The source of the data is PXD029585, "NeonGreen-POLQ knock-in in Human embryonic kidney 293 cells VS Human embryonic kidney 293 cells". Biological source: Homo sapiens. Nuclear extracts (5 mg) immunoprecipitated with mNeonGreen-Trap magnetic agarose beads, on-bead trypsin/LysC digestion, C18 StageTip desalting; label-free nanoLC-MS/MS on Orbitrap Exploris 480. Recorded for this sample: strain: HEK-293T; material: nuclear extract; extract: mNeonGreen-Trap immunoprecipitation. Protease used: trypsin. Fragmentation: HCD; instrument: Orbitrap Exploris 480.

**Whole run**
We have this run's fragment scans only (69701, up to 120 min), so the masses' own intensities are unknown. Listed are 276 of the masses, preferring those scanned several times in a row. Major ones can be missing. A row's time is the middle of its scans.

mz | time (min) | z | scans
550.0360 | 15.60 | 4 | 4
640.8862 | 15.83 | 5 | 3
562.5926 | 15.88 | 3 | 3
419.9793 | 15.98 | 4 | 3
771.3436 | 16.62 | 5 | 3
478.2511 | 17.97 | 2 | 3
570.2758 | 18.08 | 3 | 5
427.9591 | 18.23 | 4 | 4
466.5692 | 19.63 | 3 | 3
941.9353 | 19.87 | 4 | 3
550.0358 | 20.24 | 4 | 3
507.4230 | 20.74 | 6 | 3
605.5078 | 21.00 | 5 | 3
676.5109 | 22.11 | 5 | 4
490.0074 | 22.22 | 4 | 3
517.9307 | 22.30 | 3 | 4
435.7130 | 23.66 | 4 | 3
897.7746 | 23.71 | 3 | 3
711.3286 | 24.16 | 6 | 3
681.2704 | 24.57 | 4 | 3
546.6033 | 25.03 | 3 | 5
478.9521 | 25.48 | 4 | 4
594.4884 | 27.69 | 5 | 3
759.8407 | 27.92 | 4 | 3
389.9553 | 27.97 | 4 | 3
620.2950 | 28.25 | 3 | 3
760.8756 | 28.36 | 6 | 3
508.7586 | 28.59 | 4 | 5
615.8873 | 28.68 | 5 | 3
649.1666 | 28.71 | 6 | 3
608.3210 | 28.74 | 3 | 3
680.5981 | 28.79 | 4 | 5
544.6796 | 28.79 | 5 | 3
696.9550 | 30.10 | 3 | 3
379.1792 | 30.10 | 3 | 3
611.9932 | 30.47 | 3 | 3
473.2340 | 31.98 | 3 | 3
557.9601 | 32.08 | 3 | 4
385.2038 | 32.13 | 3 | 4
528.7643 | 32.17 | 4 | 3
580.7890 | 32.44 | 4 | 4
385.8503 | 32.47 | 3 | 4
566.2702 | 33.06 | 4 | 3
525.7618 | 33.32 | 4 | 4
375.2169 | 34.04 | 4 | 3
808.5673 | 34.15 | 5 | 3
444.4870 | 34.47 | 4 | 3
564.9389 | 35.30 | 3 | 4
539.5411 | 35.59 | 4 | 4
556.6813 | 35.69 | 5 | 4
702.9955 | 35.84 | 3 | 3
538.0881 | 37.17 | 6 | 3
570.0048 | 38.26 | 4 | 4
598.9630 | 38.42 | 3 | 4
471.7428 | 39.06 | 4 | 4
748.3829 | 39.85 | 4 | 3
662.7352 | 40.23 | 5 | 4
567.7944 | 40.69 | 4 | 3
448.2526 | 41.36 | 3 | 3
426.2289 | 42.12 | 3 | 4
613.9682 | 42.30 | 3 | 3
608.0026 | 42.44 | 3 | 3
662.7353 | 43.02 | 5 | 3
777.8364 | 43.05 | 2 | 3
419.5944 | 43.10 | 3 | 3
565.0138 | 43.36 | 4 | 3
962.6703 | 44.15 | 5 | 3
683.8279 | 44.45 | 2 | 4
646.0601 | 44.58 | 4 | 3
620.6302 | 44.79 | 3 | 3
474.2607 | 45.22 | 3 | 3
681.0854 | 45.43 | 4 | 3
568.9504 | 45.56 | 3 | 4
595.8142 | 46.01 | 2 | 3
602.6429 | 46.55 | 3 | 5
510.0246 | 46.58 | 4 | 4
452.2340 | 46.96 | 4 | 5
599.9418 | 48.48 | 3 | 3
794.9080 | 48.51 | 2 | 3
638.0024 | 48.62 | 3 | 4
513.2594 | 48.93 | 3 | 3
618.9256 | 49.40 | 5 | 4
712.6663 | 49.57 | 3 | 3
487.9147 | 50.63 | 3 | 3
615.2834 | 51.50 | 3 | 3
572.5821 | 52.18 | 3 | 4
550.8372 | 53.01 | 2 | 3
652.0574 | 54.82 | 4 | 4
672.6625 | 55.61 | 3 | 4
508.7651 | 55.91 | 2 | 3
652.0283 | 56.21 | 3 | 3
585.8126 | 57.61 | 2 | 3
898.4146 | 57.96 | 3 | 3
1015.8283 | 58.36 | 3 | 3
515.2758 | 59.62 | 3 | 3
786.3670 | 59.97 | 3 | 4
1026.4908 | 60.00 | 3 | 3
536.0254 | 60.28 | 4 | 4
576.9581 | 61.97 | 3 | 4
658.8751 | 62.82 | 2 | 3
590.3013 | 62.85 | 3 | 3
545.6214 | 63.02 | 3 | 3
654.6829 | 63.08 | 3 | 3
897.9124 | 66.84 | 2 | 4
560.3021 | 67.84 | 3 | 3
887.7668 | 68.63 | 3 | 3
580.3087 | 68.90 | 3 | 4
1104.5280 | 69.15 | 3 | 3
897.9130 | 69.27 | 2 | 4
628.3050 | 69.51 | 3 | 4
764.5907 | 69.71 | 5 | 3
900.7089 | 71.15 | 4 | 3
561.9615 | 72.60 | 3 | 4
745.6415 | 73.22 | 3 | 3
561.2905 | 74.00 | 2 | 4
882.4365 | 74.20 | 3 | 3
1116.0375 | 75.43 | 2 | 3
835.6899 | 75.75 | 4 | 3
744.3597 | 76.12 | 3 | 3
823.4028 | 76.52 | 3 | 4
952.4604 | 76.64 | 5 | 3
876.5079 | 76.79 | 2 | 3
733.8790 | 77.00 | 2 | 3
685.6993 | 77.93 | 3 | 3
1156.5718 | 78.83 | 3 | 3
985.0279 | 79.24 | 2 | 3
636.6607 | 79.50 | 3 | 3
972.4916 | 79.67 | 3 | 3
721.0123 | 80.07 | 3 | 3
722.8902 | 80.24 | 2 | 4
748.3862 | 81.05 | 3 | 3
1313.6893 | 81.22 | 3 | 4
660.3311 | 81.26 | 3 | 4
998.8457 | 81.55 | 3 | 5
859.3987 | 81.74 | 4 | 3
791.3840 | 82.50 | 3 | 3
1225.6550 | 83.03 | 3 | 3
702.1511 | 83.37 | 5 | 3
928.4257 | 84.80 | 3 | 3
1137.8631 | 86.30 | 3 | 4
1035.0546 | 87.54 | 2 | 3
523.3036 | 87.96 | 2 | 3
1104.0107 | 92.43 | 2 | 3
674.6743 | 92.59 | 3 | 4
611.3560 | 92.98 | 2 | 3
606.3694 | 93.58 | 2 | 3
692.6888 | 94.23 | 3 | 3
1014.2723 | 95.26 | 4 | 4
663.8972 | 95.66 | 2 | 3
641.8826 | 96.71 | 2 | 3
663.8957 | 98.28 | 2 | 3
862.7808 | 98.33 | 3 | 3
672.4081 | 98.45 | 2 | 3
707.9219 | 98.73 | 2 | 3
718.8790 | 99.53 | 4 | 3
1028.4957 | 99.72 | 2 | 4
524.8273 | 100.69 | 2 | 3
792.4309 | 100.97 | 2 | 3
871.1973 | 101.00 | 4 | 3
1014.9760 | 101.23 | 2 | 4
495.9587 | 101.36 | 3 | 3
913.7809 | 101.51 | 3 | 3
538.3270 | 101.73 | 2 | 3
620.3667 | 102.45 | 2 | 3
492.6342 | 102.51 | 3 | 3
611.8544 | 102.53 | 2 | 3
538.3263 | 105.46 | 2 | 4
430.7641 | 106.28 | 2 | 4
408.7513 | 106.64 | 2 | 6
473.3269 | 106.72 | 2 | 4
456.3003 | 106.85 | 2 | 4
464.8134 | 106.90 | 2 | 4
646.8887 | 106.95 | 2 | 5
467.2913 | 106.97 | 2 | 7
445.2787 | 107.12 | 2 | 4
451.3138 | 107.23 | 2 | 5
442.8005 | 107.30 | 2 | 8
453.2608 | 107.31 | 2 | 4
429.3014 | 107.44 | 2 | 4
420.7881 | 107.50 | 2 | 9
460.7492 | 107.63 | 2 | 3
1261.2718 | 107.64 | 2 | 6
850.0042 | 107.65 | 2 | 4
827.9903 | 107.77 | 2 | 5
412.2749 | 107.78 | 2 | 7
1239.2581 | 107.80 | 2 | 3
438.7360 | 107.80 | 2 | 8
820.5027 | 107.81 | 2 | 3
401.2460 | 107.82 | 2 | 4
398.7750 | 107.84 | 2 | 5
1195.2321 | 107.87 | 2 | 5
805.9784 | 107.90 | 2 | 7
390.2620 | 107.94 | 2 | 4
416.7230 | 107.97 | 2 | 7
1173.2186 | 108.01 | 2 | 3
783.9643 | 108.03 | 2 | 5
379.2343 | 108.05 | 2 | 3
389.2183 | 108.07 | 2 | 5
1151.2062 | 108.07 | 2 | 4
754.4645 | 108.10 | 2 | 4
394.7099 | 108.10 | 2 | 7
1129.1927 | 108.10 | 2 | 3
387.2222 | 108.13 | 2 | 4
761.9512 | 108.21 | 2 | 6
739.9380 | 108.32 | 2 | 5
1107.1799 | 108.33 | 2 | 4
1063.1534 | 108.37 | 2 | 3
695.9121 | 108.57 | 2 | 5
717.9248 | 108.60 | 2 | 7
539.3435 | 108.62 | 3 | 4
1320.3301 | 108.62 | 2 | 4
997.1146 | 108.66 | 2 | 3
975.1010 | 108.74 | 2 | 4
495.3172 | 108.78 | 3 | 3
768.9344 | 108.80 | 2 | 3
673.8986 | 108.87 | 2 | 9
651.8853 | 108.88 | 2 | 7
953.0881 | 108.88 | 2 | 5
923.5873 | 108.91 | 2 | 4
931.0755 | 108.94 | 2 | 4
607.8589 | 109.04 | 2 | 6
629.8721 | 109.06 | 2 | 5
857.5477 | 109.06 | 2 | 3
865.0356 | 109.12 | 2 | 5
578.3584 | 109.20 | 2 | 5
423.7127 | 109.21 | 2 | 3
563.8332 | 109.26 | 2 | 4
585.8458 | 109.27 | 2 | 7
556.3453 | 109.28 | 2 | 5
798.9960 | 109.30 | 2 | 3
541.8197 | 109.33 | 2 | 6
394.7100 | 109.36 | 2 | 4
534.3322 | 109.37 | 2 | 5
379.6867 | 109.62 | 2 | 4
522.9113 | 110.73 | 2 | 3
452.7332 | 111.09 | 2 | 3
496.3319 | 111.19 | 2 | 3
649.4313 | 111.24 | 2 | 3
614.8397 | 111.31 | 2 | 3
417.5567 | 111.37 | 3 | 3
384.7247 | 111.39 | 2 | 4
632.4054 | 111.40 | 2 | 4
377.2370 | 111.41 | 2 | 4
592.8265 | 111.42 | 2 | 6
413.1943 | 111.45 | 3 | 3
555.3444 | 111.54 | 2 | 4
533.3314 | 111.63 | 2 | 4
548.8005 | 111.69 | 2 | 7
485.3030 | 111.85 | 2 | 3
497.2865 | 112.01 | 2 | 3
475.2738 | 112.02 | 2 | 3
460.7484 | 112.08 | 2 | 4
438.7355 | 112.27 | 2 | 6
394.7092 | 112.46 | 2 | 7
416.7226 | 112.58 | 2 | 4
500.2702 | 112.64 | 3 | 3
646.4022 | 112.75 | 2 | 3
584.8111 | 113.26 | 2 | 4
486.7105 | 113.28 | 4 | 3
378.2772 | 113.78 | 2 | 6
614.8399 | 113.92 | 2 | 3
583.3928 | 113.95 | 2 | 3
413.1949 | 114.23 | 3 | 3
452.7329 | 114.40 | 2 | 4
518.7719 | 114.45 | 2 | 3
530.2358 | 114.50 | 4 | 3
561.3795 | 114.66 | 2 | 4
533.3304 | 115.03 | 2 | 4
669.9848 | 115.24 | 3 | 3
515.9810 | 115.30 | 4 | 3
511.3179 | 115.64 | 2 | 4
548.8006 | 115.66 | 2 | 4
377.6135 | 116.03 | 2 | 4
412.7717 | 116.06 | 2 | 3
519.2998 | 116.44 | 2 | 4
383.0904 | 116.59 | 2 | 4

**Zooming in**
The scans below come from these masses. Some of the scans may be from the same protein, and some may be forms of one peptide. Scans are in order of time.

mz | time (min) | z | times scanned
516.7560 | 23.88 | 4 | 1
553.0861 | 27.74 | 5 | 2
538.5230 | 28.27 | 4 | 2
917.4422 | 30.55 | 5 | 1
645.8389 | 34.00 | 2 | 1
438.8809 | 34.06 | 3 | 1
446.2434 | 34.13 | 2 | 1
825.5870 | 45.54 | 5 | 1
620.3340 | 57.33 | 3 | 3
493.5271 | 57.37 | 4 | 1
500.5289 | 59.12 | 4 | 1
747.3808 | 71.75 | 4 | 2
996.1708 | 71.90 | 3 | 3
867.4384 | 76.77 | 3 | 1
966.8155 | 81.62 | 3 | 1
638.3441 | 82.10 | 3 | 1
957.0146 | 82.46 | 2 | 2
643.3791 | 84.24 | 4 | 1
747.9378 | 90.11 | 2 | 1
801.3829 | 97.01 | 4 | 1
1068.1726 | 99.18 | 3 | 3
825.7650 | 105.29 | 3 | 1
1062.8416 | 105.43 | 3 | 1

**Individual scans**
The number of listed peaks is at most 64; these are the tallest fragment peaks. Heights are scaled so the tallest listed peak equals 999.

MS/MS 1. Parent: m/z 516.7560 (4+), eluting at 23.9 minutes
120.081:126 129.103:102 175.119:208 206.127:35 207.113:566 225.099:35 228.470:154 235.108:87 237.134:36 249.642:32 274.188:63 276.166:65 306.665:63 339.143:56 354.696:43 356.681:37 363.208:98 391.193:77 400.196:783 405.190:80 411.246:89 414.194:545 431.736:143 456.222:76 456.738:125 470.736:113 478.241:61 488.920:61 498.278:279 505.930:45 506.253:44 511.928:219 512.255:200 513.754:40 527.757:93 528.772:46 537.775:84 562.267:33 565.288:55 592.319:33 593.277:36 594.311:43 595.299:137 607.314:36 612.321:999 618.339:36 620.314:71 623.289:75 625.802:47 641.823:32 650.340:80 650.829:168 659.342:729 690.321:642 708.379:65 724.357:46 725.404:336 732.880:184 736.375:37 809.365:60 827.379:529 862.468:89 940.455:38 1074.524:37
Annotation:
* 175.119 = y1
* 274.188 = y2
* 411.246 = y3
* 206.127 = y3++
* 498.278 = y4
* 249.642 = y4++
* 612.321 = y5
* 306.665 = y5++
* 725.404 = y6
* 363.208 = y6++
* 862.468 = y7
* 431.736 = y7++
* 537.775 = y9++
* 659.342 = y11++
* 732.880 = y12++
* 488.920 = y12+++
* 225.099 = b2
* 827.379 = b15++
* 594.311 = y5-H2O
* 595.299 = y5-NH3
* 708.379 = y6-NH3
* 354.696 = y6-NH3++
* 528.772 = y9-H2O++
* 607.314 = y10-NH3++
* 650.340 = y11-H2O++
* 650.829 = y11-NH3++
* 724.357 = y12-NH3++
* 512.255 = precursor-H2O++++
* 207.113 = internal-SF-CO
* 235.108 = internal-SF
* 237.134 = internal-HV
* 339.143 = internal-NSH
* 456.222 = internal-SRPD
* 478.241 = internal-SFSR
* 120.081 = immonium F
Leading candidate: SHCGKSFSRPDHLNSHVR, near certain

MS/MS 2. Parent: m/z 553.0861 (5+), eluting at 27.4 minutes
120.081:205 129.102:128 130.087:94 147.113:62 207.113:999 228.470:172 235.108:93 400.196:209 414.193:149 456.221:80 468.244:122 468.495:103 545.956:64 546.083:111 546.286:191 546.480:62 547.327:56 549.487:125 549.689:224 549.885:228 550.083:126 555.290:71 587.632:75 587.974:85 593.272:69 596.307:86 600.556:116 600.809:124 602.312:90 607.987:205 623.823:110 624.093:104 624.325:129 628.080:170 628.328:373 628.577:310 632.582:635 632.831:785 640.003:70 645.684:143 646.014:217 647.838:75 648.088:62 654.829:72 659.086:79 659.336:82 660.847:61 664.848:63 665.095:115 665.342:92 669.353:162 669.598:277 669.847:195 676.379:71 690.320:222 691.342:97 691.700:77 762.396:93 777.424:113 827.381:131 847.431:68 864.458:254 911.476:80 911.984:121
Annotation:
* 147.113 = y1
* 676.379 = y5
* 777.424 = y6
* 864.458 = y7
* 911.476 = y15++
* 607.987 = y15+++
* 645.684 = y16+++
* 235.108 = b2
* 690.320 = b6
* 827.381 = b7
* 414.193 = b7++
* 587.632 = b15+++
* 129.102 = y1-H2O
* 130.087 = y1-NH3
* 847.431 = y7-NH3
* 207.113 = a2
* 549.487 = precursor-H2O^5
* 456.221 = internal-SRPD
* 120.081 = immonium F
* 549.689 = precursor-H2O^5 13C
* 549.885 = precursor-H2O^5 13C2
* 550.083 = precursor-H2O^5 13C3
* 646.014 = y16+++ 13C
* 911.984 = y15++ 13C
Leading candidate: SFSRPDHLNSHVRQVHSTERPFK, very likely

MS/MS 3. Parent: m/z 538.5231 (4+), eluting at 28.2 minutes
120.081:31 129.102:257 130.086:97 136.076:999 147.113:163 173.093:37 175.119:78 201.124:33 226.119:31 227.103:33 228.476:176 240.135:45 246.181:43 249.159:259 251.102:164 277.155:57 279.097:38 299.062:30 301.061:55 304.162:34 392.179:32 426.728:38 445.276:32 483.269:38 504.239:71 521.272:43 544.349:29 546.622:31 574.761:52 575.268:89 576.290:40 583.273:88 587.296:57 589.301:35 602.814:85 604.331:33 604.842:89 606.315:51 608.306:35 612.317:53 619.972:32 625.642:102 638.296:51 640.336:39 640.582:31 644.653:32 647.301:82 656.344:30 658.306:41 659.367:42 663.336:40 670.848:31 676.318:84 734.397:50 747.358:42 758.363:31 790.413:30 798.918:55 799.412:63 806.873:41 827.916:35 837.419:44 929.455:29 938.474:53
Annotation:
* 147.113 = y1
* 246.181 = y2
* 445.276 = y4
* 544.349 = y5
* 659.367 = y6
* 606.315 = y11++
* 734.397 = y13++
* 798.918 = y14++
* 587.296 = y15+++
* 625.642 = y16+++
* 663.336 = y17+++
* 277.155 = b2
* 392.179 = b3
* 129.102 = y1-H2O
* 130.086 = y1-NH3
* 790.413 = y14-NH3++
* 929.455 = y16-NH3++
* 249.159 = a2
* 251.102 = internal-DY-CO
* 279.097 = internal-DY
* 136.076 = immonium Y
Leading candidate: YLDYEKQHGTEKDVQAVK, near certain

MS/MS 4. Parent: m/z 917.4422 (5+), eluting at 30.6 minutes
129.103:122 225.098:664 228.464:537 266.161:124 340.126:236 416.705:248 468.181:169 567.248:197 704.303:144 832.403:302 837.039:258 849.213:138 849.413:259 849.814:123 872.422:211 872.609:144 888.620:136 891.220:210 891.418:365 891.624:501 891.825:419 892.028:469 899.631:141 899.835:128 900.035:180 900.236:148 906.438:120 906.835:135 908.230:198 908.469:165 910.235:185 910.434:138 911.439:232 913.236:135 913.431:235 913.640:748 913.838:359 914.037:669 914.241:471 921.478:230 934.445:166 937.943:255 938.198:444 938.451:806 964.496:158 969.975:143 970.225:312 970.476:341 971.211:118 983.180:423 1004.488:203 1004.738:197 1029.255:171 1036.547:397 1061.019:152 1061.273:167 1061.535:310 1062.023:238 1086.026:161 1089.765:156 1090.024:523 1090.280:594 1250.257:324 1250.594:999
Annotation:
* 1036.547 = y17++
* 849.413 = y37^5
* 872.422 = y38^5
* 899.835 = y39^5
* 225.098 = b2
* 340.126 = b3
* 468.181 = b5
* 567.248 = b6
* 704.303 = b7
* 832.403 = b8
* 416.705 = b8++
* 129.103 = y1-H2O
* 911.439 = b9-H2O
* 913.640 = precursor-H2O^5
* 913.838 = precursor-NH3^5
* 900.035 = y39^5 13C
* 900.236 = y39^5 13C2
* 914.037 = precursor-NH3^5 13C
* 914.241 = precursor-NH3^5 13C2
Leading candidate: SHDGAVHKPYNCSHCGKSFSRPDHLNSHVRQVHSTERPFK picked at isotope +1, toss-up; SHDGAVHKPYN[+0.9840]CSHCGKSFSRPDHLNSHVRQVHSTERPFK, long shot

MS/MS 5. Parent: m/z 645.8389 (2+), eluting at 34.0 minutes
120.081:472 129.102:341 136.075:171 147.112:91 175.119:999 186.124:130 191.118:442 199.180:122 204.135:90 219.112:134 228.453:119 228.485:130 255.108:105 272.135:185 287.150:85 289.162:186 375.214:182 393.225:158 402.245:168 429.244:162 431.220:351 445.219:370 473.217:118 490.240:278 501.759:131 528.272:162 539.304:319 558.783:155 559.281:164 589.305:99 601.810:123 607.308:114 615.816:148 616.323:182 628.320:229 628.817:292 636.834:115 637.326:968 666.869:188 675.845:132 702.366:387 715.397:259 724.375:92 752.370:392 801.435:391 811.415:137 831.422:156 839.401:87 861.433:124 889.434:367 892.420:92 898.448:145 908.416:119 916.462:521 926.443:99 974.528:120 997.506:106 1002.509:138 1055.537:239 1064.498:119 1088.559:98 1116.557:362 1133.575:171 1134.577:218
Annotation:
* 175.119 = y1
* 289.162 = y2
* 402.245 = y3
* 539.304 = y4
* 702.366 = y5
* 801.435 = y6
* 916.462 = y7
* 219.112 = b2
* 375.214 = b3
* 490.240 = b4
* 589.305 = b5
* 752.370 = b6
* 889.434 = b7
* 445.219 = b7++
* 1002.509 = b8
* 501.759 = b8++
* 1116.557 = b9
* 558.783 = b9++
* 272.135 = y2-NH3
* 898.448 = y7-H2O
* 1055.537 = y8-NH3
* 528.272 = y8-NH3++
* 601.810 = y9-NH3++
* 473.217 = b4-NH3
* 191.118 = a2
* 724.375 = a6
* 861.433 = a7
* 1088.559 = a9
* 636.834 = precursor-H2O++
* 637.326 = precursor-NH3++
* 120.081 = immonium F
* 136.075 = immonium Y
* 559.281 = b9++ 13C
Leading candidate: AFRDVYHLNR, near certain

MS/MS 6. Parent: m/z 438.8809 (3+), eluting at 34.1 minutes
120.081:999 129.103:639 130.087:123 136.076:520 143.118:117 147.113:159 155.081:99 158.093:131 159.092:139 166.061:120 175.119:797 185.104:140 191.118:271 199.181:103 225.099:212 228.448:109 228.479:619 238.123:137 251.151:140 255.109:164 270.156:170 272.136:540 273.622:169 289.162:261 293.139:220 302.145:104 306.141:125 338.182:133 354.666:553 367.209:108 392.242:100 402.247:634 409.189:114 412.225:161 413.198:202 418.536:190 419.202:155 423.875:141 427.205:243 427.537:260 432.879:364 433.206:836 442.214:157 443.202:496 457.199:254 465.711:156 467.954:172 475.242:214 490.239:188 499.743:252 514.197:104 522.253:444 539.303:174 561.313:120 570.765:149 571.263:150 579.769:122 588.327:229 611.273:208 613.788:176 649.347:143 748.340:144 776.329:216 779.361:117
Against scan 5, this peptide measures about 23.96 Da heavier. Shared peaks include scan 5's y1, y2, y3 and y4. Shifted by that mass, divided by the ion's charge: that scan's b4 to 514.197, b6 to 776.329, b7++ to 457.199, b9++ to 570.765.
Annotation:
* 175.119 = y1
* 289.162 = y2
* 402.247 = y3
* 539.303 = y4
* 270.156 = y4++
* 514.197 = b4
* 776.329 = b6
* 457.199 = b7++
* 570.765 = b9++
* 158.093 = y1-NH3
* 272.136 = y2-NH3
* 613.788 = y9-NH3++
* 191.118 = a2
* 748.340 = a6
* 432.879 = precursor-H2O+++
* 433.206 = precursor-NH3+++
* 251.151 = internal-HL
* 120.081 = immonium F
* 136.076 = immonium Y
* 571.263 = b9++ 13C
Leading candidate: AFRDVYHLNR with an aluminium ion in place of three protons (+23.958 Da); the site is not settled, very likely

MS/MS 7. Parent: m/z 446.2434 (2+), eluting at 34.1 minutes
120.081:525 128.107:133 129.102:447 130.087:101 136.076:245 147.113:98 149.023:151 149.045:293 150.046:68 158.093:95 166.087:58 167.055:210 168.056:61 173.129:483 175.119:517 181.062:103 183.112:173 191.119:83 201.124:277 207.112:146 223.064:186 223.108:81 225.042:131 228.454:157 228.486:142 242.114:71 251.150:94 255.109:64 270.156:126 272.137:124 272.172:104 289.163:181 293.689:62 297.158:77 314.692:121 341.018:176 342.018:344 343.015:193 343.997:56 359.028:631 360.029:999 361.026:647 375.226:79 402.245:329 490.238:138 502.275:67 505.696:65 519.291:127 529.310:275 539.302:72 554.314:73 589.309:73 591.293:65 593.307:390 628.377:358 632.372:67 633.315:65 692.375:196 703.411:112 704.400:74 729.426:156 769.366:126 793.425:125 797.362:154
Annotation: no ion series assigned
Leading candidate: no peptide assigned

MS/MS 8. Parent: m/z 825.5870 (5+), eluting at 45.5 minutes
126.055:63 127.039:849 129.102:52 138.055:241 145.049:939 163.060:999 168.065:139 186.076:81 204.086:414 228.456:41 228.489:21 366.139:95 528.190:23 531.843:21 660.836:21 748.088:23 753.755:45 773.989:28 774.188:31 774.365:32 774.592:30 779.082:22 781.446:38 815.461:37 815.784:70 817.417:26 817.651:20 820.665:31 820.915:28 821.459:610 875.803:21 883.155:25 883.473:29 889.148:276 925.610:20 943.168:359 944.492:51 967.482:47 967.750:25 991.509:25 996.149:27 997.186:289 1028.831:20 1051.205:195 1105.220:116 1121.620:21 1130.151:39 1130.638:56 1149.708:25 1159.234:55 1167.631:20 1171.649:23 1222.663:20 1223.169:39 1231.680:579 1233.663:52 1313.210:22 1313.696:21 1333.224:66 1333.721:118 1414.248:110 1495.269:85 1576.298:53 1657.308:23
Annotation:
* 925.610 = y8
* 531.843 = y9++
* 1149.708 = y10
* 817.417 = b15++
* 129.102 = y1-H2O
* 138.055 = HexNAc fragment oxonium
* 168.065 = HexNAc-2H2O oxonium
* 186.076 = HexNAc-H2O oxonium
* 204.086 = HexNAc oxonium
* 366.139 = HexHexNAc oxonium
* 528.190 = Hex2HexNAc oxonium
* 753.755 = Y0+++
* 821.459 = Y1+++
* 889.148 = Y2+++
* 943.168 = Y3+++
* 997.186 = Y4+++
* 1051.205 = Y5+++
* 1130.151 = Y0++
* 1231.680 = Y1++
* 1333.224 = Y2++
* 1414.248 = Y3++
* 1495.269 = Y4++
* 1576.298 = Y5++
* 1333.721 = Y2++ 13C
Leading candidate: WDRIAPASN[+1864.6342]VSHTVVLRPLK, very likely

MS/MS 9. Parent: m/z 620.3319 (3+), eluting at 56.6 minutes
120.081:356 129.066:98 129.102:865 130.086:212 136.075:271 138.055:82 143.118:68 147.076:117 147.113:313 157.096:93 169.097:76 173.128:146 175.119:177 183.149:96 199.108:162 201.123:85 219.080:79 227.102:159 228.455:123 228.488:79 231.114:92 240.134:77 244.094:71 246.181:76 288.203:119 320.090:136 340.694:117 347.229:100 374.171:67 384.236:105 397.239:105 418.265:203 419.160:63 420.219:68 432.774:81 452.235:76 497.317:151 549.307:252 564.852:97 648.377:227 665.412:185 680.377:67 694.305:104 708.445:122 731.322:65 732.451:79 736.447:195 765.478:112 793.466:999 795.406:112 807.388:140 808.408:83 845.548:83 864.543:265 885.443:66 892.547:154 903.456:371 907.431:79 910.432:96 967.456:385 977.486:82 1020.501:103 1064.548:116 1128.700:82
Annotation:
* 147.113 = y1
* 246.181 = y2
* 347.229 = y3
* 418.265 = y4
* 549.307 = y5
* 648.377 = y6
* 795.406 = y7
* 910.432 = y8
* 967.456 = y9
* 384.236 = b3
* 497.317 = b4
* 665.412 = b6
* 736.447 = b7
* 793.466 = b8
* 397.239 = b8++
* 892.547 = b9
* 129.102 = y1-H2O
* 130.086 = y1-NH3
* 201.123 = y4-NH3++
* 903.456 = y9-CH4SO
* 765.478 = a8
* 864.543 = a9
* 240.134 = internal-PAA
* 320.090 = internal-GDM[+15.9949]
* 419.160 = internal-VGDM[+15.9949]
Leading candidate: LNRLPAAGVGDM[+15.9949]VMATVK, near certain
Likely also present: PEFLEDPSVLTKDKLK (3+), giving b2 227.102, b3 374.171, b6 731.322, y7 845.548, y10 1128.700

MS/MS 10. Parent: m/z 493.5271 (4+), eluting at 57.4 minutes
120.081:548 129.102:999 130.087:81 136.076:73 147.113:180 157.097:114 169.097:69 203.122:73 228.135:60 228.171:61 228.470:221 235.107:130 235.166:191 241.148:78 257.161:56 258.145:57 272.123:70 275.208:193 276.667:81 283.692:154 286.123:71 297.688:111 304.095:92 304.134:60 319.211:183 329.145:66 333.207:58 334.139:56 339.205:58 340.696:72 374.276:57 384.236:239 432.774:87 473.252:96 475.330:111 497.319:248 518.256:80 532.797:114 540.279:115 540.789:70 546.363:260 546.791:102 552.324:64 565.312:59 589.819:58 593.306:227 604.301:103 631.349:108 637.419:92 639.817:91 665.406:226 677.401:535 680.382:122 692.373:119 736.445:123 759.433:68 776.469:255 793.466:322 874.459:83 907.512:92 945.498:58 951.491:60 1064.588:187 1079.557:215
Against scan 9, this peptide measures about 112.11 Da heavier. The peaks in common include scan 9's b3, b4, b6, b7, b8 and y1. Shifted by that mass: that scan's y7 to 907.512 (y8 here), y9 to 1079.557 (y10 here).
Annotation:
* 147.113 = y1
* 275.208 = y2
* 374.276 = y3
* 475.330 = y4
* 546.363 = y5
* 677.401 = y6
* 339.205 = y6++
* 776.469 = y7
* 907.512 = y8
* 1079.557 = y10
* 540.279 = y10++
* 589.819 = y11++
* 228.135 = b2
* 384.236 = b3
* 497.319 = b4
* 297.688 = b5++
* 665.406 = b6
* 333.207 = b6++
* 736.445 = b7
* 793.466 = b8
* 1064.588 = b11
* 532.797 = b11++
* 129.102 = y1-H2O
* 130.087 = y1-NH3
* 759.433 = y7-NH3
* 157.097 = internal-GV
* 169.097 = internal-PA
* 228.171 = internal-VK
* 272.123 = internal-VGD
* 286.123 = internal-MAT-H2O
* 304.095 = internal-GDM
* 304.134 = internal-MAT
* 329.145 = internal-GVGD
Leading candidate: LNRLPAAGVGDMVMATVKK, near certain
Likely also present: KYGPFVADFADKLNEQK (4+), giving y4 518.256, b5 593.306, b6 692.373, y7 874.459, y8 945.498

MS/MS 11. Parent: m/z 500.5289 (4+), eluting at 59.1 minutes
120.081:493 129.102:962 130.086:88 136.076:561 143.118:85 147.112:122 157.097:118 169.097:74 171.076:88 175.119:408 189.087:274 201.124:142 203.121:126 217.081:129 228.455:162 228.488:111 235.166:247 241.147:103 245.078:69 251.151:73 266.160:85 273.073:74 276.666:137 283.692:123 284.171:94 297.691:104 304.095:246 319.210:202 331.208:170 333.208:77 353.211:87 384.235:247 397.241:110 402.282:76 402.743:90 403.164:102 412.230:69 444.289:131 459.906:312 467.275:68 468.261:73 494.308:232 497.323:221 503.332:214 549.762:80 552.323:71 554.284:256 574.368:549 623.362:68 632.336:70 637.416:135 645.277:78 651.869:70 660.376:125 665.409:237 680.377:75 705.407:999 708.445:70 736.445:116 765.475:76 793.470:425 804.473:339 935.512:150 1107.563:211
Against scan 10, this peptide measures about 28.01 Da heavier. Recurring here: scan 10's b3, b4, b5++, b6, b6++, b7, b8 and y1. Shifted by that mass, divided by the ion's charge: scan 10's y4 to 503.332, y5 to 574.368, y6 to 705.407, y6++ to 353.211, y7 to 804.473.
Annotation:
* 147.112 = y1
* 503.332 = y4
* 574.368 = y5
* 705.407 = y6
* 353.211 = y6++
* 804.473 = y7
* 402.743 = y7++
* 935.512 = y8
* 468.261 = y8++
* 1107.563 = y10
* 554.284 = y10++
* 632.336 = y12++
* 384.235 = b3
* 497.323 = b4
* 297.691 = b5++
* 665.409 = b6
* 333.208 = b6++
* 736.445 = b7
* 793.470 = b8
* 397.241 = b8++
* 129.102 = y1-H2O
* 130.086 = y1-NH3
* 637.416 = a6
* 765.475 = a8
* 403.164 = internal-VGDM
Leading candidate: LNRLPAAGVGDMVMAT[+27.9949]VKK, very likely

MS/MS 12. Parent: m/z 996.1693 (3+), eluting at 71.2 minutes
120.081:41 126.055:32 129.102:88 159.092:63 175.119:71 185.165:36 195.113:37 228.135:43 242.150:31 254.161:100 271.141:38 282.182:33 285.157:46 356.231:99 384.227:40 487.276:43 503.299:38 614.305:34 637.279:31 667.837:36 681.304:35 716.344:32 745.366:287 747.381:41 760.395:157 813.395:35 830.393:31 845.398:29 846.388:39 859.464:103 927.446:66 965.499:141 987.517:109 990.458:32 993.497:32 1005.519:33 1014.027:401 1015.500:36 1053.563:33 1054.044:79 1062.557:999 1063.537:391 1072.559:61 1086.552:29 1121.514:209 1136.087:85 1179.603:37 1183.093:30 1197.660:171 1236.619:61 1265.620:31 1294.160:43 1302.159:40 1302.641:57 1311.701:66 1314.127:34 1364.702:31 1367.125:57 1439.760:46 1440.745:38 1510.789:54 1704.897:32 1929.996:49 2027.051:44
Annotation:
* 175.119 = y1
* 503.299 = y4
* 760.395 = y7
* 859.464 = y8
* 987.517 = y9
* 1197.660 = y11
* 1311.701 = y12
* 1439.760 = y13
* 1510.789 = y14
* 1704.897 = y16
* 1929.996 = y18
* 965.499 = y18++
* 2027.051 = y19
* 1014.027 = y19++
* 1062.557 = y20++
* 1136.087 = y21++
* 1179.603 = y22++
* 1236.619 = y23++
* 1302.159 = y24++
* 271.141 = b4
* 384.227 = b5
* 716.344 = b8
* 747.381 = y14-NH3++
* 1005.519 = y19-NH3++
* 1054.044 = y20-NH3++
* 845.398 = b9-H2O
* 846.388 = b9-NH3
* 129.102 = a2
* 356.231 = a5
* 195.113 = internal-PP
* 228.135 = internal-QV
* 242.150 = internal-LQ
* 285.157 = internal-QVG
* 614.305 = internal-PPPQGH
* 120.081 = immonium F
Leading candidate: GVGGLMNSFPPPQGHAQNPLQVGAELQSR, near certain

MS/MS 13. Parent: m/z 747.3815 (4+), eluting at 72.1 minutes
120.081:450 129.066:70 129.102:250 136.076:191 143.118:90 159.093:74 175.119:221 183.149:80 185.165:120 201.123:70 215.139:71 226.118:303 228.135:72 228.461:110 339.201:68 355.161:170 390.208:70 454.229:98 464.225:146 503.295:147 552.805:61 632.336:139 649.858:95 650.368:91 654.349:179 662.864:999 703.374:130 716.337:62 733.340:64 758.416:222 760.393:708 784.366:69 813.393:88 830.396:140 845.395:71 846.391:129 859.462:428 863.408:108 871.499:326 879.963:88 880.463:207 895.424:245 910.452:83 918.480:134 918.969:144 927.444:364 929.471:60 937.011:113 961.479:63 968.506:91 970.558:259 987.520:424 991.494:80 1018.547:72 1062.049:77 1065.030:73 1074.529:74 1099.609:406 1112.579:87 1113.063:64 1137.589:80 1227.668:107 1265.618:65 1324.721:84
Same neutral mass as scan 12, in a different charge state. The peaks in common include scan 12's b8, y1, y4, y7, y8 and y9.
Annotation:
* 175.119 = y1
* 390.208 = y3
* 503.295 = y4
* 632.336 = y5
* 703.374 = y6
* 760.393 = y7
* 859.462 = y8
* 987.520 = y9
* 716.337 = b8
* 863.408 = b9
* 895.424 = b18++
* 845.395 = b9-H2O
* 991.494 = b20-H2O++
* 129.102 = a2
* 228.135 = internal-GGL
* 339.201 = internal-PLQ
* 120.081 = immonium F
Leading candidate: GVGGLMNSFPPPQGHAQNPLQVGAELQSR, very likely

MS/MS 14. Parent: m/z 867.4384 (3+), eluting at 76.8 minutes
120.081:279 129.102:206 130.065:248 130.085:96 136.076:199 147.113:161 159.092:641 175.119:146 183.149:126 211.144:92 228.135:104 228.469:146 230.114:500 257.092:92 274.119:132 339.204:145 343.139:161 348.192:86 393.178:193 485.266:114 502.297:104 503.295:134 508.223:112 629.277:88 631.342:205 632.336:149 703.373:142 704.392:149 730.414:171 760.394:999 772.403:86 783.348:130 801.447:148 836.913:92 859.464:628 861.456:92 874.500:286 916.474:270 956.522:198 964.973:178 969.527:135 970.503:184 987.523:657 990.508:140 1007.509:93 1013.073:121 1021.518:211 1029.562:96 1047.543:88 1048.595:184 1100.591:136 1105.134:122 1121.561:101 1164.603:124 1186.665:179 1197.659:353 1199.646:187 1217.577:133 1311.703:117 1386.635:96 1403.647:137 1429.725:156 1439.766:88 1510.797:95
Annotation:
* 175.119 = y1
* 503.295 = y4
* 632.336 = y5
* 703.373 = y6
* 760.394 = y7
* 859.464 = y8
* 987.523 = y9
* 1197.659 = y11
* 1311.703 = y12
* 1439.766 = y13
* 1510.797 = y14
* 990.508 = y18++
* 274.119 = b2
* 508.223 = b4
* 1403.647 = b12
* 970.503 = y9-NH3
* 343.139 = b3-H2O
* 1386.635 = b12-NH3
* 183.149 = internal-PL-CO
* 211.144 = internal-PL
* 228.135 = internal-QV
* 339.204 = internal-PLQ
* 348.192 = internal-SFI
* 120.081 = immonium F
* 159.092 = immonium W
Leading candidate: WSSFIFQGHAQNPLQVGAELQSR, near certain

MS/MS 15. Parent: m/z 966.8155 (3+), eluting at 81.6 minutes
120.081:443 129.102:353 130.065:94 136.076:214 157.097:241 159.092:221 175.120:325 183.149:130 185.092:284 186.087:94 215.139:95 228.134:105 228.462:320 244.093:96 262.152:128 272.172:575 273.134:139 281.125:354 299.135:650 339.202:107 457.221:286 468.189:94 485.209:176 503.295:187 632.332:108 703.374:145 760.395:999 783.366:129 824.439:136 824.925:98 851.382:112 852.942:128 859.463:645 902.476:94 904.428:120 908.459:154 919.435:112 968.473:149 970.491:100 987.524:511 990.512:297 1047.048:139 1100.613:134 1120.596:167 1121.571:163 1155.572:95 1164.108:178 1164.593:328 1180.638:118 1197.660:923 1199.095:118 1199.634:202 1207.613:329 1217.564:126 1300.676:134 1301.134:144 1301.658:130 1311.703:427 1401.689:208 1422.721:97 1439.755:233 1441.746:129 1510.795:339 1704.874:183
Relative to scan 14, the neutral mass is about 298.13 Da heavier. The peaks in common include that scan's y7, y8, y9, y11, y12, y13, y14 and y18++.
Annotation:
* 175.120 = y1
* 262.152 = y2
* 503.295 = y4
* 632.332 = y5
* 703.374 = y6
* 760.395 = y7
* 859.463 = y8
* 987.524 = y9
* 1100.613 = y10
* 1197.660 = y11
* 1311.703 = y12
* 1439.755 = y13
* 1510.795 = y14
* 824.439 = y15++
* 1704.874 = y16
* 852.942 = y16++
* 990.512 = y18++
* 1047.048 = y19++
* 1120.596 = y20++
* 1164.108 = y21++
* 1207.613 = y22++
* 185.092 = b2
* 299.135 = b3
* 485.209 = b4
* 919.435 = b8
* 851.382 = b15++
* 970.491 = y9-NH3
* 1180.638 = y11-NH3
* 1422.721 = y13-NH3
* 908.459 = y17-NH3++
* 1155.572 = y21-NH3++
* 1199.095 = y22-NH3++
* 281.125 = b3-H2O
* 468.189 = b4-NH3
* 157.097 = a2
* 457.221 = a4
* 186.087 = internal-QG
* 228.134 = internal-QV
* 339.202 = internal-PLQ
* 120.081 = immonium F
* 159.092 = immonium W
Leading candidate: PSNWSSFIFQGHAQNPLQVGAELQSR, near certain

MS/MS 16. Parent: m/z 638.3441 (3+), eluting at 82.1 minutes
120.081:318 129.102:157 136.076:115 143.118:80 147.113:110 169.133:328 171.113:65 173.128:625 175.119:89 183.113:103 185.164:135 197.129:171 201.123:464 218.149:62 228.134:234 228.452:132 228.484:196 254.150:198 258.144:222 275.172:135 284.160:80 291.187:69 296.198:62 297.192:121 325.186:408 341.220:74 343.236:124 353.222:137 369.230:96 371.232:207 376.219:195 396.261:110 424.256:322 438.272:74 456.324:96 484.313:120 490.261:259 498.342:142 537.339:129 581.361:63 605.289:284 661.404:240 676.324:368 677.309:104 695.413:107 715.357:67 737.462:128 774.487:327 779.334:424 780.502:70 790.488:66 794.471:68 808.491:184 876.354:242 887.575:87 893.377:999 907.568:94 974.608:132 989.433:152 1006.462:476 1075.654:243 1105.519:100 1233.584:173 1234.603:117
Annotation:
* 147.113 = y1
* 218.149 = y2
* 275.172 = y3
* 376.219 = y4
* 490.261 = y5
* 605.289 = y6
* 676.324 = y7
* 779.334 = y8
* 893.377 = y9
* 1006.462 = y10
* 1105.519 = y11
* 1233.584 = y13
* 715.357 = y15++
* 201.123 = b2
* 371.232 = b4
* 484.313 = b5
* 581.361 = b6
* 737.462 = b8
* 808.491 = b9
* 907.568 = b10
* 129.102 = y1-H2O
* 258.144 = y3-NH3
* 876.354 = y9-NH3
* 989.433 = y10-NH3
* 183.113 = b2-H2O
* 296.198 = b3-H2O
* 353.222 = b4-H2O
* 790.488 = b9-H2O
* 173.128 = a2
* 343.236 = a4
* 780.502 = a9
* 143.118 = internal-LG-CO
* 169.133 = internal-PV-CO
* 171.113 = internal-LG
* 197.129 = internal-PV
* 228.134 = internal-IN
* 254.150 = internal-PVG
* 325.186 = internal-PVGA
* 341.220 = internal-GAVI
* 424.256 = internal-PVGAV
* 537.339 = internal-PVGAVI
Leading candidate: ISLGLPVGAVINCADNTGAK, near certain
Likely also present: TVTSILYPLLR (2+), giving y1 175.119, y4 498.342, y5 661.404, y6 774.487, y7 887.575, y8 974.608, y9 1075.654

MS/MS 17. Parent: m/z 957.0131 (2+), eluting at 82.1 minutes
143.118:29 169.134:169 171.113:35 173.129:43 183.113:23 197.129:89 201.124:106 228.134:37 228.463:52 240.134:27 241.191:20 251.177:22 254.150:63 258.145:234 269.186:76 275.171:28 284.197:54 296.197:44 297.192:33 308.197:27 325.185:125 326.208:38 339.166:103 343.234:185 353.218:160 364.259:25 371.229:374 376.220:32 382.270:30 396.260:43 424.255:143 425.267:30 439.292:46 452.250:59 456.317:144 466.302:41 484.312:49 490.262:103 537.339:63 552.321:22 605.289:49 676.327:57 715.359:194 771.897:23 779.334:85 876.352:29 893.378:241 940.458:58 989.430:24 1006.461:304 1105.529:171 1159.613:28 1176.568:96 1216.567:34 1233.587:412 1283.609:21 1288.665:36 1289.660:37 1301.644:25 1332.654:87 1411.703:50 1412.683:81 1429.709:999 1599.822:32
The same neutral mass as scan 16, in a different charge state and at about the same time. The peaks in common include scan 16's y6, y7, y8, y9, y10, y11, y13 and y15++.
Annotation:
* 275.171 = y3
* 376.220 = y4
* 490.262 = y5
* 605.289 = y6
* 676.327 = y7
* 779.334 = y8
* 893.378 = y9
* 1006.461 = y10
* 1105.529 = y11
* 1176.568 = y12
* 1233.587 = y13
* 1332.654 = y14
* 1429.709 = y15
* 715.359 = y15++
* 771.897 = y16++
* 1599.822 = y17
* 201.124 = b2
* 371.229 = b4
* 484.312 = b5
* 258.145 = y3-NH3
* 876.352 = y9-NH3
* 989.430 = y10-NH3
* 1216.567 = y13-NH3
* 1411.703 = y15-H2O
* 1412.683 = y15-NH3
* 183.113 = b2-H2O
* 296.197 = b3-H2O
* 353.218 = b4-H2O
* 466.302 = b5-H2O
* 173.129 = a2
* 343.234 = a4
* 456.317 = a5
* 143.118 = internal-LG-CO
* 169.134 = internal-PV-CO
* 171.113 = internal-LG
* 197.129 = internal-PV
* 228.134 = internal-IN
* 254.150 = internal-PVG
* 284.197 = internal-LGL
* 325.185 = internal-PVGA
* 424.255 = internal-PVGAV
* 537.339 = internal-PVGAVI
Leading candidate: ISLGLPVGAVINCADNTGAK, near certain

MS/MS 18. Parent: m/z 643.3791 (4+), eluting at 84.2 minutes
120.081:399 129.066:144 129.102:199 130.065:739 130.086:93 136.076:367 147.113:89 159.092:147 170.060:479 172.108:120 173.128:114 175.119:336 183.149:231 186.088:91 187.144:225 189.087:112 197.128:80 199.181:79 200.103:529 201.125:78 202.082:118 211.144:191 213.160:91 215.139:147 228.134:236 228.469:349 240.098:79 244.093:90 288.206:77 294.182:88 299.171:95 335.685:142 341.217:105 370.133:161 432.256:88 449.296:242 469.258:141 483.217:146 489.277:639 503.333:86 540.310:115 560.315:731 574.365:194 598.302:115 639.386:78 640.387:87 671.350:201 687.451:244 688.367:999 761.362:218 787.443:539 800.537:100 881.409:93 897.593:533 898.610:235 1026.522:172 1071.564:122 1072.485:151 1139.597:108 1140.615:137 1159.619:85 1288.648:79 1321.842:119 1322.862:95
Annotation:
* 147.113 = y1
* 503.333 = y4
* 574.365 = y5
* 687.451 = y6
* 800.537 = y7
* 897.593 = y8
* 449.296 = y8++
* 1321.842 = y12
* 215.139 = b2
* 129.102 = y1-H2O
* 130.086 = y1-NH3
* 197.128 = b2-H2O
* 187.144 = a2
Leading candidate: ITENGLEIEHIPITLPIIASLRK, very likely

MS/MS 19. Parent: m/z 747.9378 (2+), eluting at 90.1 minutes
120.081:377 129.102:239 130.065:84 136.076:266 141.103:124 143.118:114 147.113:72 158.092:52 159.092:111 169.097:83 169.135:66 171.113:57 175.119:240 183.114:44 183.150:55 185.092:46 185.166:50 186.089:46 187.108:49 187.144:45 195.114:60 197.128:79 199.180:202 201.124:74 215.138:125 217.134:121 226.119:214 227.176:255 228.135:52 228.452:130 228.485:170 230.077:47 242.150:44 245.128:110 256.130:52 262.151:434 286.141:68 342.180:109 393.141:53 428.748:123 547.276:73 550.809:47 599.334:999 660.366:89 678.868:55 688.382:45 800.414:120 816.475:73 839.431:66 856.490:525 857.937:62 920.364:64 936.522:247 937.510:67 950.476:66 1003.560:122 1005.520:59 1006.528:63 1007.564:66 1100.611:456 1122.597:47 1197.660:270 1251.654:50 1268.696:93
Annotation:
* 175.119 = y1
* 262.151 = y2
* 660.366 = y6
* 856.490 = y8
* 428.748 = y8++
* 1003.560 = y9
* 1100.611 = y10
* 550.809 = y10++
* 1197.660 = y11
* 599.334 = y11++
* 1268.696 = y12
* 227.176 = b2
* 158.092 = y1-NH3
* 245.128 = y2-NH3
* 199.180 = a2
* 141.103 = internal-AP-CO
* 143.118 = internal-LG-CO
* 169.097 = internal-AP
* 169.135 = internal-PV-CO
* 171.113 = internal-LG
* 195.114 = internal-PP
* 197.128 = internal-PV
* 286.141 = internal-GLD
* 342.180 = internal-PPF
* 120.081 = immonium F
Leading candidate: LLAPPFPVLGLDSR, near certain

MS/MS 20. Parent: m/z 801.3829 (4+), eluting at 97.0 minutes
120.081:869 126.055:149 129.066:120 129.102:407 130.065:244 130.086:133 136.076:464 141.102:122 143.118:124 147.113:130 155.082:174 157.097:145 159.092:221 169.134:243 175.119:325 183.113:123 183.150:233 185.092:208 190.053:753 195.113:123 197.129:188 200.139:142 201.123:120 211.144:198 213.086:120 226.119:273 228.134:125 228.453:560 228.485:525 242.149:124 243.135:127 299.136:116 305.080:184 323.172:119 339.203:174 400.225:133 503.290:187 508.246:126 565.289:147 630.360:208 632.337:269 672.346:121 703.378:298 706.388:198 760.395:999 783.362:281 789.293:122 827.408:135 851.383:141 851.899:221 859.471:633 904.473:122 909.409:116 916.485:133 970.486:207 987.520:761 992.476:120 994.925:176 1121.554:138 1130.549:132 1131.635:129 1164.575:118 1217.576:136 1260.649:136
Relative to scan 15, this peptide measures about 304.08 Da heavier. Shared peaks include scan 15's y1, y4, y5, y6, y7, y8 and y9. Shifted by that mass: that scan's b4 to 789.293 (b6 here).
Annotation:
* 175.119 = y1
* 503.290 = y4
* 632.337 = y5
* 703.378 = y6
* 760.395 = y7
* 859.471 = y8
* 987.520 = y9
* 190.053 = b1
* 305.080 = b2
* 789.293 = b6
* 970.486 = y9-NH3
* 994.925 = b17-NH3++
* 228.134 = internal-VGA
* 299.136 = internal-PSN
* 339.203 = internal-PLQ
* 120.081 = immonium F
* 159.092 = immonium W
Leading candidate: [+42.0106]-M[+15.9949]DPSNWSSFIFQGHAQNPLQVGAELQSR, very likely

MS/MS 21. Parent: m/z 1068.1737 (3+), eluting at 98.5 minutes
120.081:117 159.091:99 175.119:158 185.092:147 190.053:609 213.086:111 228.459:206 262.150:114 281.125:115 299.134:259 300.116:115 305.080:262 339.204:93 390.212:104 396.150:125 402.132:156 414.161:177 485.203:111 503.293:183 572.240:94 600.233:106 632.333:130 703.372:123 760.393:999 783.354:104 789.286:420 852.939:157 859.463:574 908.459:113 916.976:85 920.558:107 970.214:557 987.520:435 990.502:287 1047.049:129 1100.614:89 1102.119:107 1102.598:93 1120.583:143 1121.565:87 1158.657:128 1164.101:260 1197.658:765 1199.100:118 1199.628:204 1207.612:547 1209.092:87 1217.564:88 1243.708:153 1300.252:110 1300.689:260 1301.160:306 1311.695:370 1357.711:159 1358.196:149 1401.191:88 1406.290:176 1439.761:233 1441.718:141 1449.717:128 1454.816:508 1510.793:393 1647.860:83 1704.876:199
Same neutral mass as scan 20, at another charge. Shared peaks include scan 20's b6, y1, y4, y5, y6, y7, y8 and y9.
Annotation:
* 175.119 = y1
* 262.150 = y2
* 390.212 = y3
* 503.293 = y4
* 632.333 = y5
* 703.372 = y6
* 760.393 = y7
* 859.463 = y8
* 987.520 = y9
* 1100.614 = y10
* 1197.658 = y11
* 1311.695 = y12
* 1439.761 = y13
* 1510.793 = y14
* 1647.860 = y15
* 1704.876 = y16
* 852.939 = y16++
* 916.976 = y17++
* 990.502 = y18++
* 1047.049 = y19++
* 1120.583 = y20++
* 1164.101 = y21++
* 1207.612 = y22++
* 1401.191 = y25++
* 1449.717 = y26++
* 190.053 = b1
* 305.080 = b2
* 402.132 = b3
* 789.286 = b6
* 908.459 = y17-NH3++
* 1199.100 = y22-NH3++
* 185.092 = internal-PS
* 213.086 = internal-DP
* 281.125 = internal-PSN-H2O
* 299.134 = internal-PSN
* 300.116 = internal-DPS
* 339.204 = internal-PLQ
* 414.161 = internal-DPSN
* 120.081 = immonium F
* 159.091 = immonium W
Leading candidate: [+42.0106]-M[+15.9949]DPSNWSSFIFQGHAQNPLQVGAELQSR, near certain

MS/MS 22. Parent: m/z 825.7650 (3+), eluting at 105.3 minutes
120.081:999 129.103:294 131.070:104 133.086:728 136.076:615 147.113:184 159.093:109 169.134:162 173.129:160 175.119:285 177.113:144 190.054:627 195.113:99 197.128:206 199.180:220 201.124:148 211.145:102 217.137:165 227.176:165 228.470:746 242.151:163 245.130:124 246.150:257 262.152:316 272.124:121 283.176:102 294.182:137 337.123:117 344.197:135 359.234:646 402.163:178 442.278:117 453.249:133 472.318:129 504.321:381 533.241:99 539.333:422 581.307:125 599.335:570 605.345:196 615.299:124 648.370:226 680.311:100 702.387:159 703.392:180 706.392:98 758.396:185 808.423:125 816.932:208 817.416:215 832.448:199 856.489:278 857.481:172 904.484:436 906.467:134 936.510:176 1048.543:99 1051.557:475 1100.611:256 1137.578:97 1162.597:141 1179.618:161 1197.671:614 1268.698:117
Compared with scan 19, this peptide measures about 980.41 Da heavier. Recurring here: scan 19's y1, y2, y8, y10, y11, y11++ and y12.
Annotation:
* 175.119 = y1
* 262.152 = y2
* 856.489 = y8
* 1100.611 = y10
* 1197.671 = y11
* 599.335 = y11++
* 1268.698 = y12
* 190.054 = b1
* 337.123 = b2
* 533.241 = b4
* 680.311 = b5
* 344.197 = internal-FPV
* 120.081 = immonium F
Leading candidate: [+42.0106]-M[+15.9949]FPVFPCTLLAPPFPVLGLDSR, very likely

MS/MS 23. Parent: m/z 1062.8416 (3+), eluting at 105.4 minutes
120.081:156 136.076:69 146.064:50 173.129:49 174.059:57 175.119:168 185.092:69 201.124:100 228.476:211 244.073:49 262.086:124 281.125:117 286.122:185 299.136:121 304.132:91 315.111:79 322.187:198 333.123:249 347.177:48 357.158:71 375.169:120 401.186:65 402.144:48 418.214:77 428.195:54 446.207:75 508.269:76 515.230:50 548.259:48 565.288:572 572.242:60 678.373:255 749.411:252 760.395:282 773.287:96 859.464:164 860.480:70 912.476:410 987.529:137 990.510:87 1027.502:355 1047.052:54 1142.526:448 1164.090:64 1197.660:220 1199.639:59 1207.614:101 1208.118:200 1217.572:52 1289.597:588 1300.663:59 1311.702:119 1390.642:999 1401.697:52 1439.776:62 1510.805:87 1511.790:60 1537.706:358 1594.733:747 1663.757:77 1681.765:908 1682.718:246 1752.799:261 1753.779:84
Compared with scan 21, the neutral mass is about 16.00 Da lighter. Recurring here: scan 21's y11, y12, y13, y14, y18++, y19++, y21++ and y22++. Shifted by that mass: that scan's b1 to 174.059, b6 to 773.287.
Annotation:
* 175.119 = y1
* 760.395 = y7
* 859.464 = y8
* 987.529 = y9
* 1197.660 = y11
* 1311.702 = y12
* 1439.776 = y13
* 1510.805 = y14
* 990.510 = y18++
* 1047.052 = y19++
* 1164.090 = y21++
* 1207.614 = y22++
* 1300.663 = y23++
* 174.059 = b1
* 773.287 = b6
* 1390.642 = b25-NH3++
* 146.064 = a1
* 281.125 = internal-PSN-H2O
* 299.136 = internal-PSN
* 120.081 = immonium F
* 1208.118 = y22++ 13C
Leading candidate: [+42.0106]-MDPSNWSSFIFQGHAQNPLQVGAELQSR, near certain

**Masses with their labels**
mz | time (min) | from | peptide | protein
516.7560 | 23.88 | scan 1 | SHCGKSFSRPDHLNSHVR | MAZ (or a close relative)
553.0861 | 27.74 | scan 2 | SFSRPDHLNSHVRQVHSTERPFK | MAZ (or a close relative)
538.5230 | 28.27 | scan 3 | YLDYEKQHGTEKDVQAVK | PDCD11
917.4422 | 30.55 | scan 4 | SHDGAVHKPYNCSHCGKSFSRPDHLNSHVRQVHSTERPFK picked at isotope +1 (only a guess) | MAZ (or a close relative), if the peptide is right
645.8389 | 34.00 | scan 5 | AFRDVYHLNR | MAZ (or a close relative)
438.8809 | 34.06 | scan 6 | AFRDVYHLNR, carrying an aluminium ion in place of three protons (+23.958 Da) at an undetermined site | MAZ (or a close relative)
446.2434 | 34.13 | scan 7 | unknown | -
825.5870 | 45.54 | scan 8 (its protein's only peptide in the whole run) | WDRIAPASN[+1864.6342]VSHTVVLRPLK | SSR2 (rests on one peptide)
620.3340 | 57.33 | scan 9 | LNRLPAAGVGDM[+15.9949]VMATVK | RPL23
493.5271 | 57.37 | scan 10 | LNRLPAAGVGDMVMATVKK | RPL23
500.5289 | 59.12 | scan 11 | LNRLPAAGVGDMVMAT[+27.9949]VKK | RPL23
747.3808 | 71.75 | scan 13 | GVGGLMNSFPPPQGHAQNPLQVGAELQSR | MAZ (or a close relative)
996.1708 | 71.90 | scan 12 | GVGGLMNSFPPPQGHAQNPLQVGAELQSR | MAZ (or a close relative)
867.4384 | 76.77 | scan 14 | WSSFIFQGHAQNPLQVGAELQSR | a variant or close relative of MAZ
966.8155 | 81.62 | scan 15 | PSNWSSFIFQGHAQNPLQVGAELQSR | a variant or close relative of MAZ
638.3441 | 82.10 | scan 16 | ISLGLPVGAVINCADNTGAK | RPL23
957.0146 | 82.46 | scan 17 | ISLGLPVGAVINCADNTGAK | RPL23
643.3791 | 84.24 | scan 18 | ITENGLEIEHIPITLPIIASLRK | C3orf33
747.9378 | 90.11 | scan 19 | LLAPPFPVLGLDSR | MAZ (or a close relative)
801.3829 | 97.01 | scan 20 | [+42.0106]-M[+15.9949]DPSNWSSFIFQGHAQNPLQVGAELQSR | a variant or close relative of MAZ
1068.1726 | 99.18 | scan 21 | [+42.0106]-M[+15.9949]DPSNWSSFIFQGHAQNPLQVGAELQSR | a variant or close relative of MAZ
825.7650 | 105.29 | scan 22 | [+42.0106]-M[+15.9949]FPVFPCTLLAPPFPVLGLDSR | MAZ (or a close relative)
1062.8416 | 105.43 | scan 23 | [+42.0106]-MDPSNWSSFIFQGHAQNPLQVGAELQSR | a variant or close relative of MAZ

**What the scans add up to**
- Scans 1, 2, 5, 6, 12, 13, 14, 15, 19, 20, 21, 22 and 23: 9 peptides of Isoform 2 of Myc-associated zinc finger protein (MAZ, P56270-2) or of its close relatives. Scan 4 may belong here too.
- Scans 9, 10, 11, 16 and 17: 3 peptides of Large ribosomal subunit protein uL14 (RPL23, P62829). These scans cover residues 16-35 and 49-67 of its 140 residues.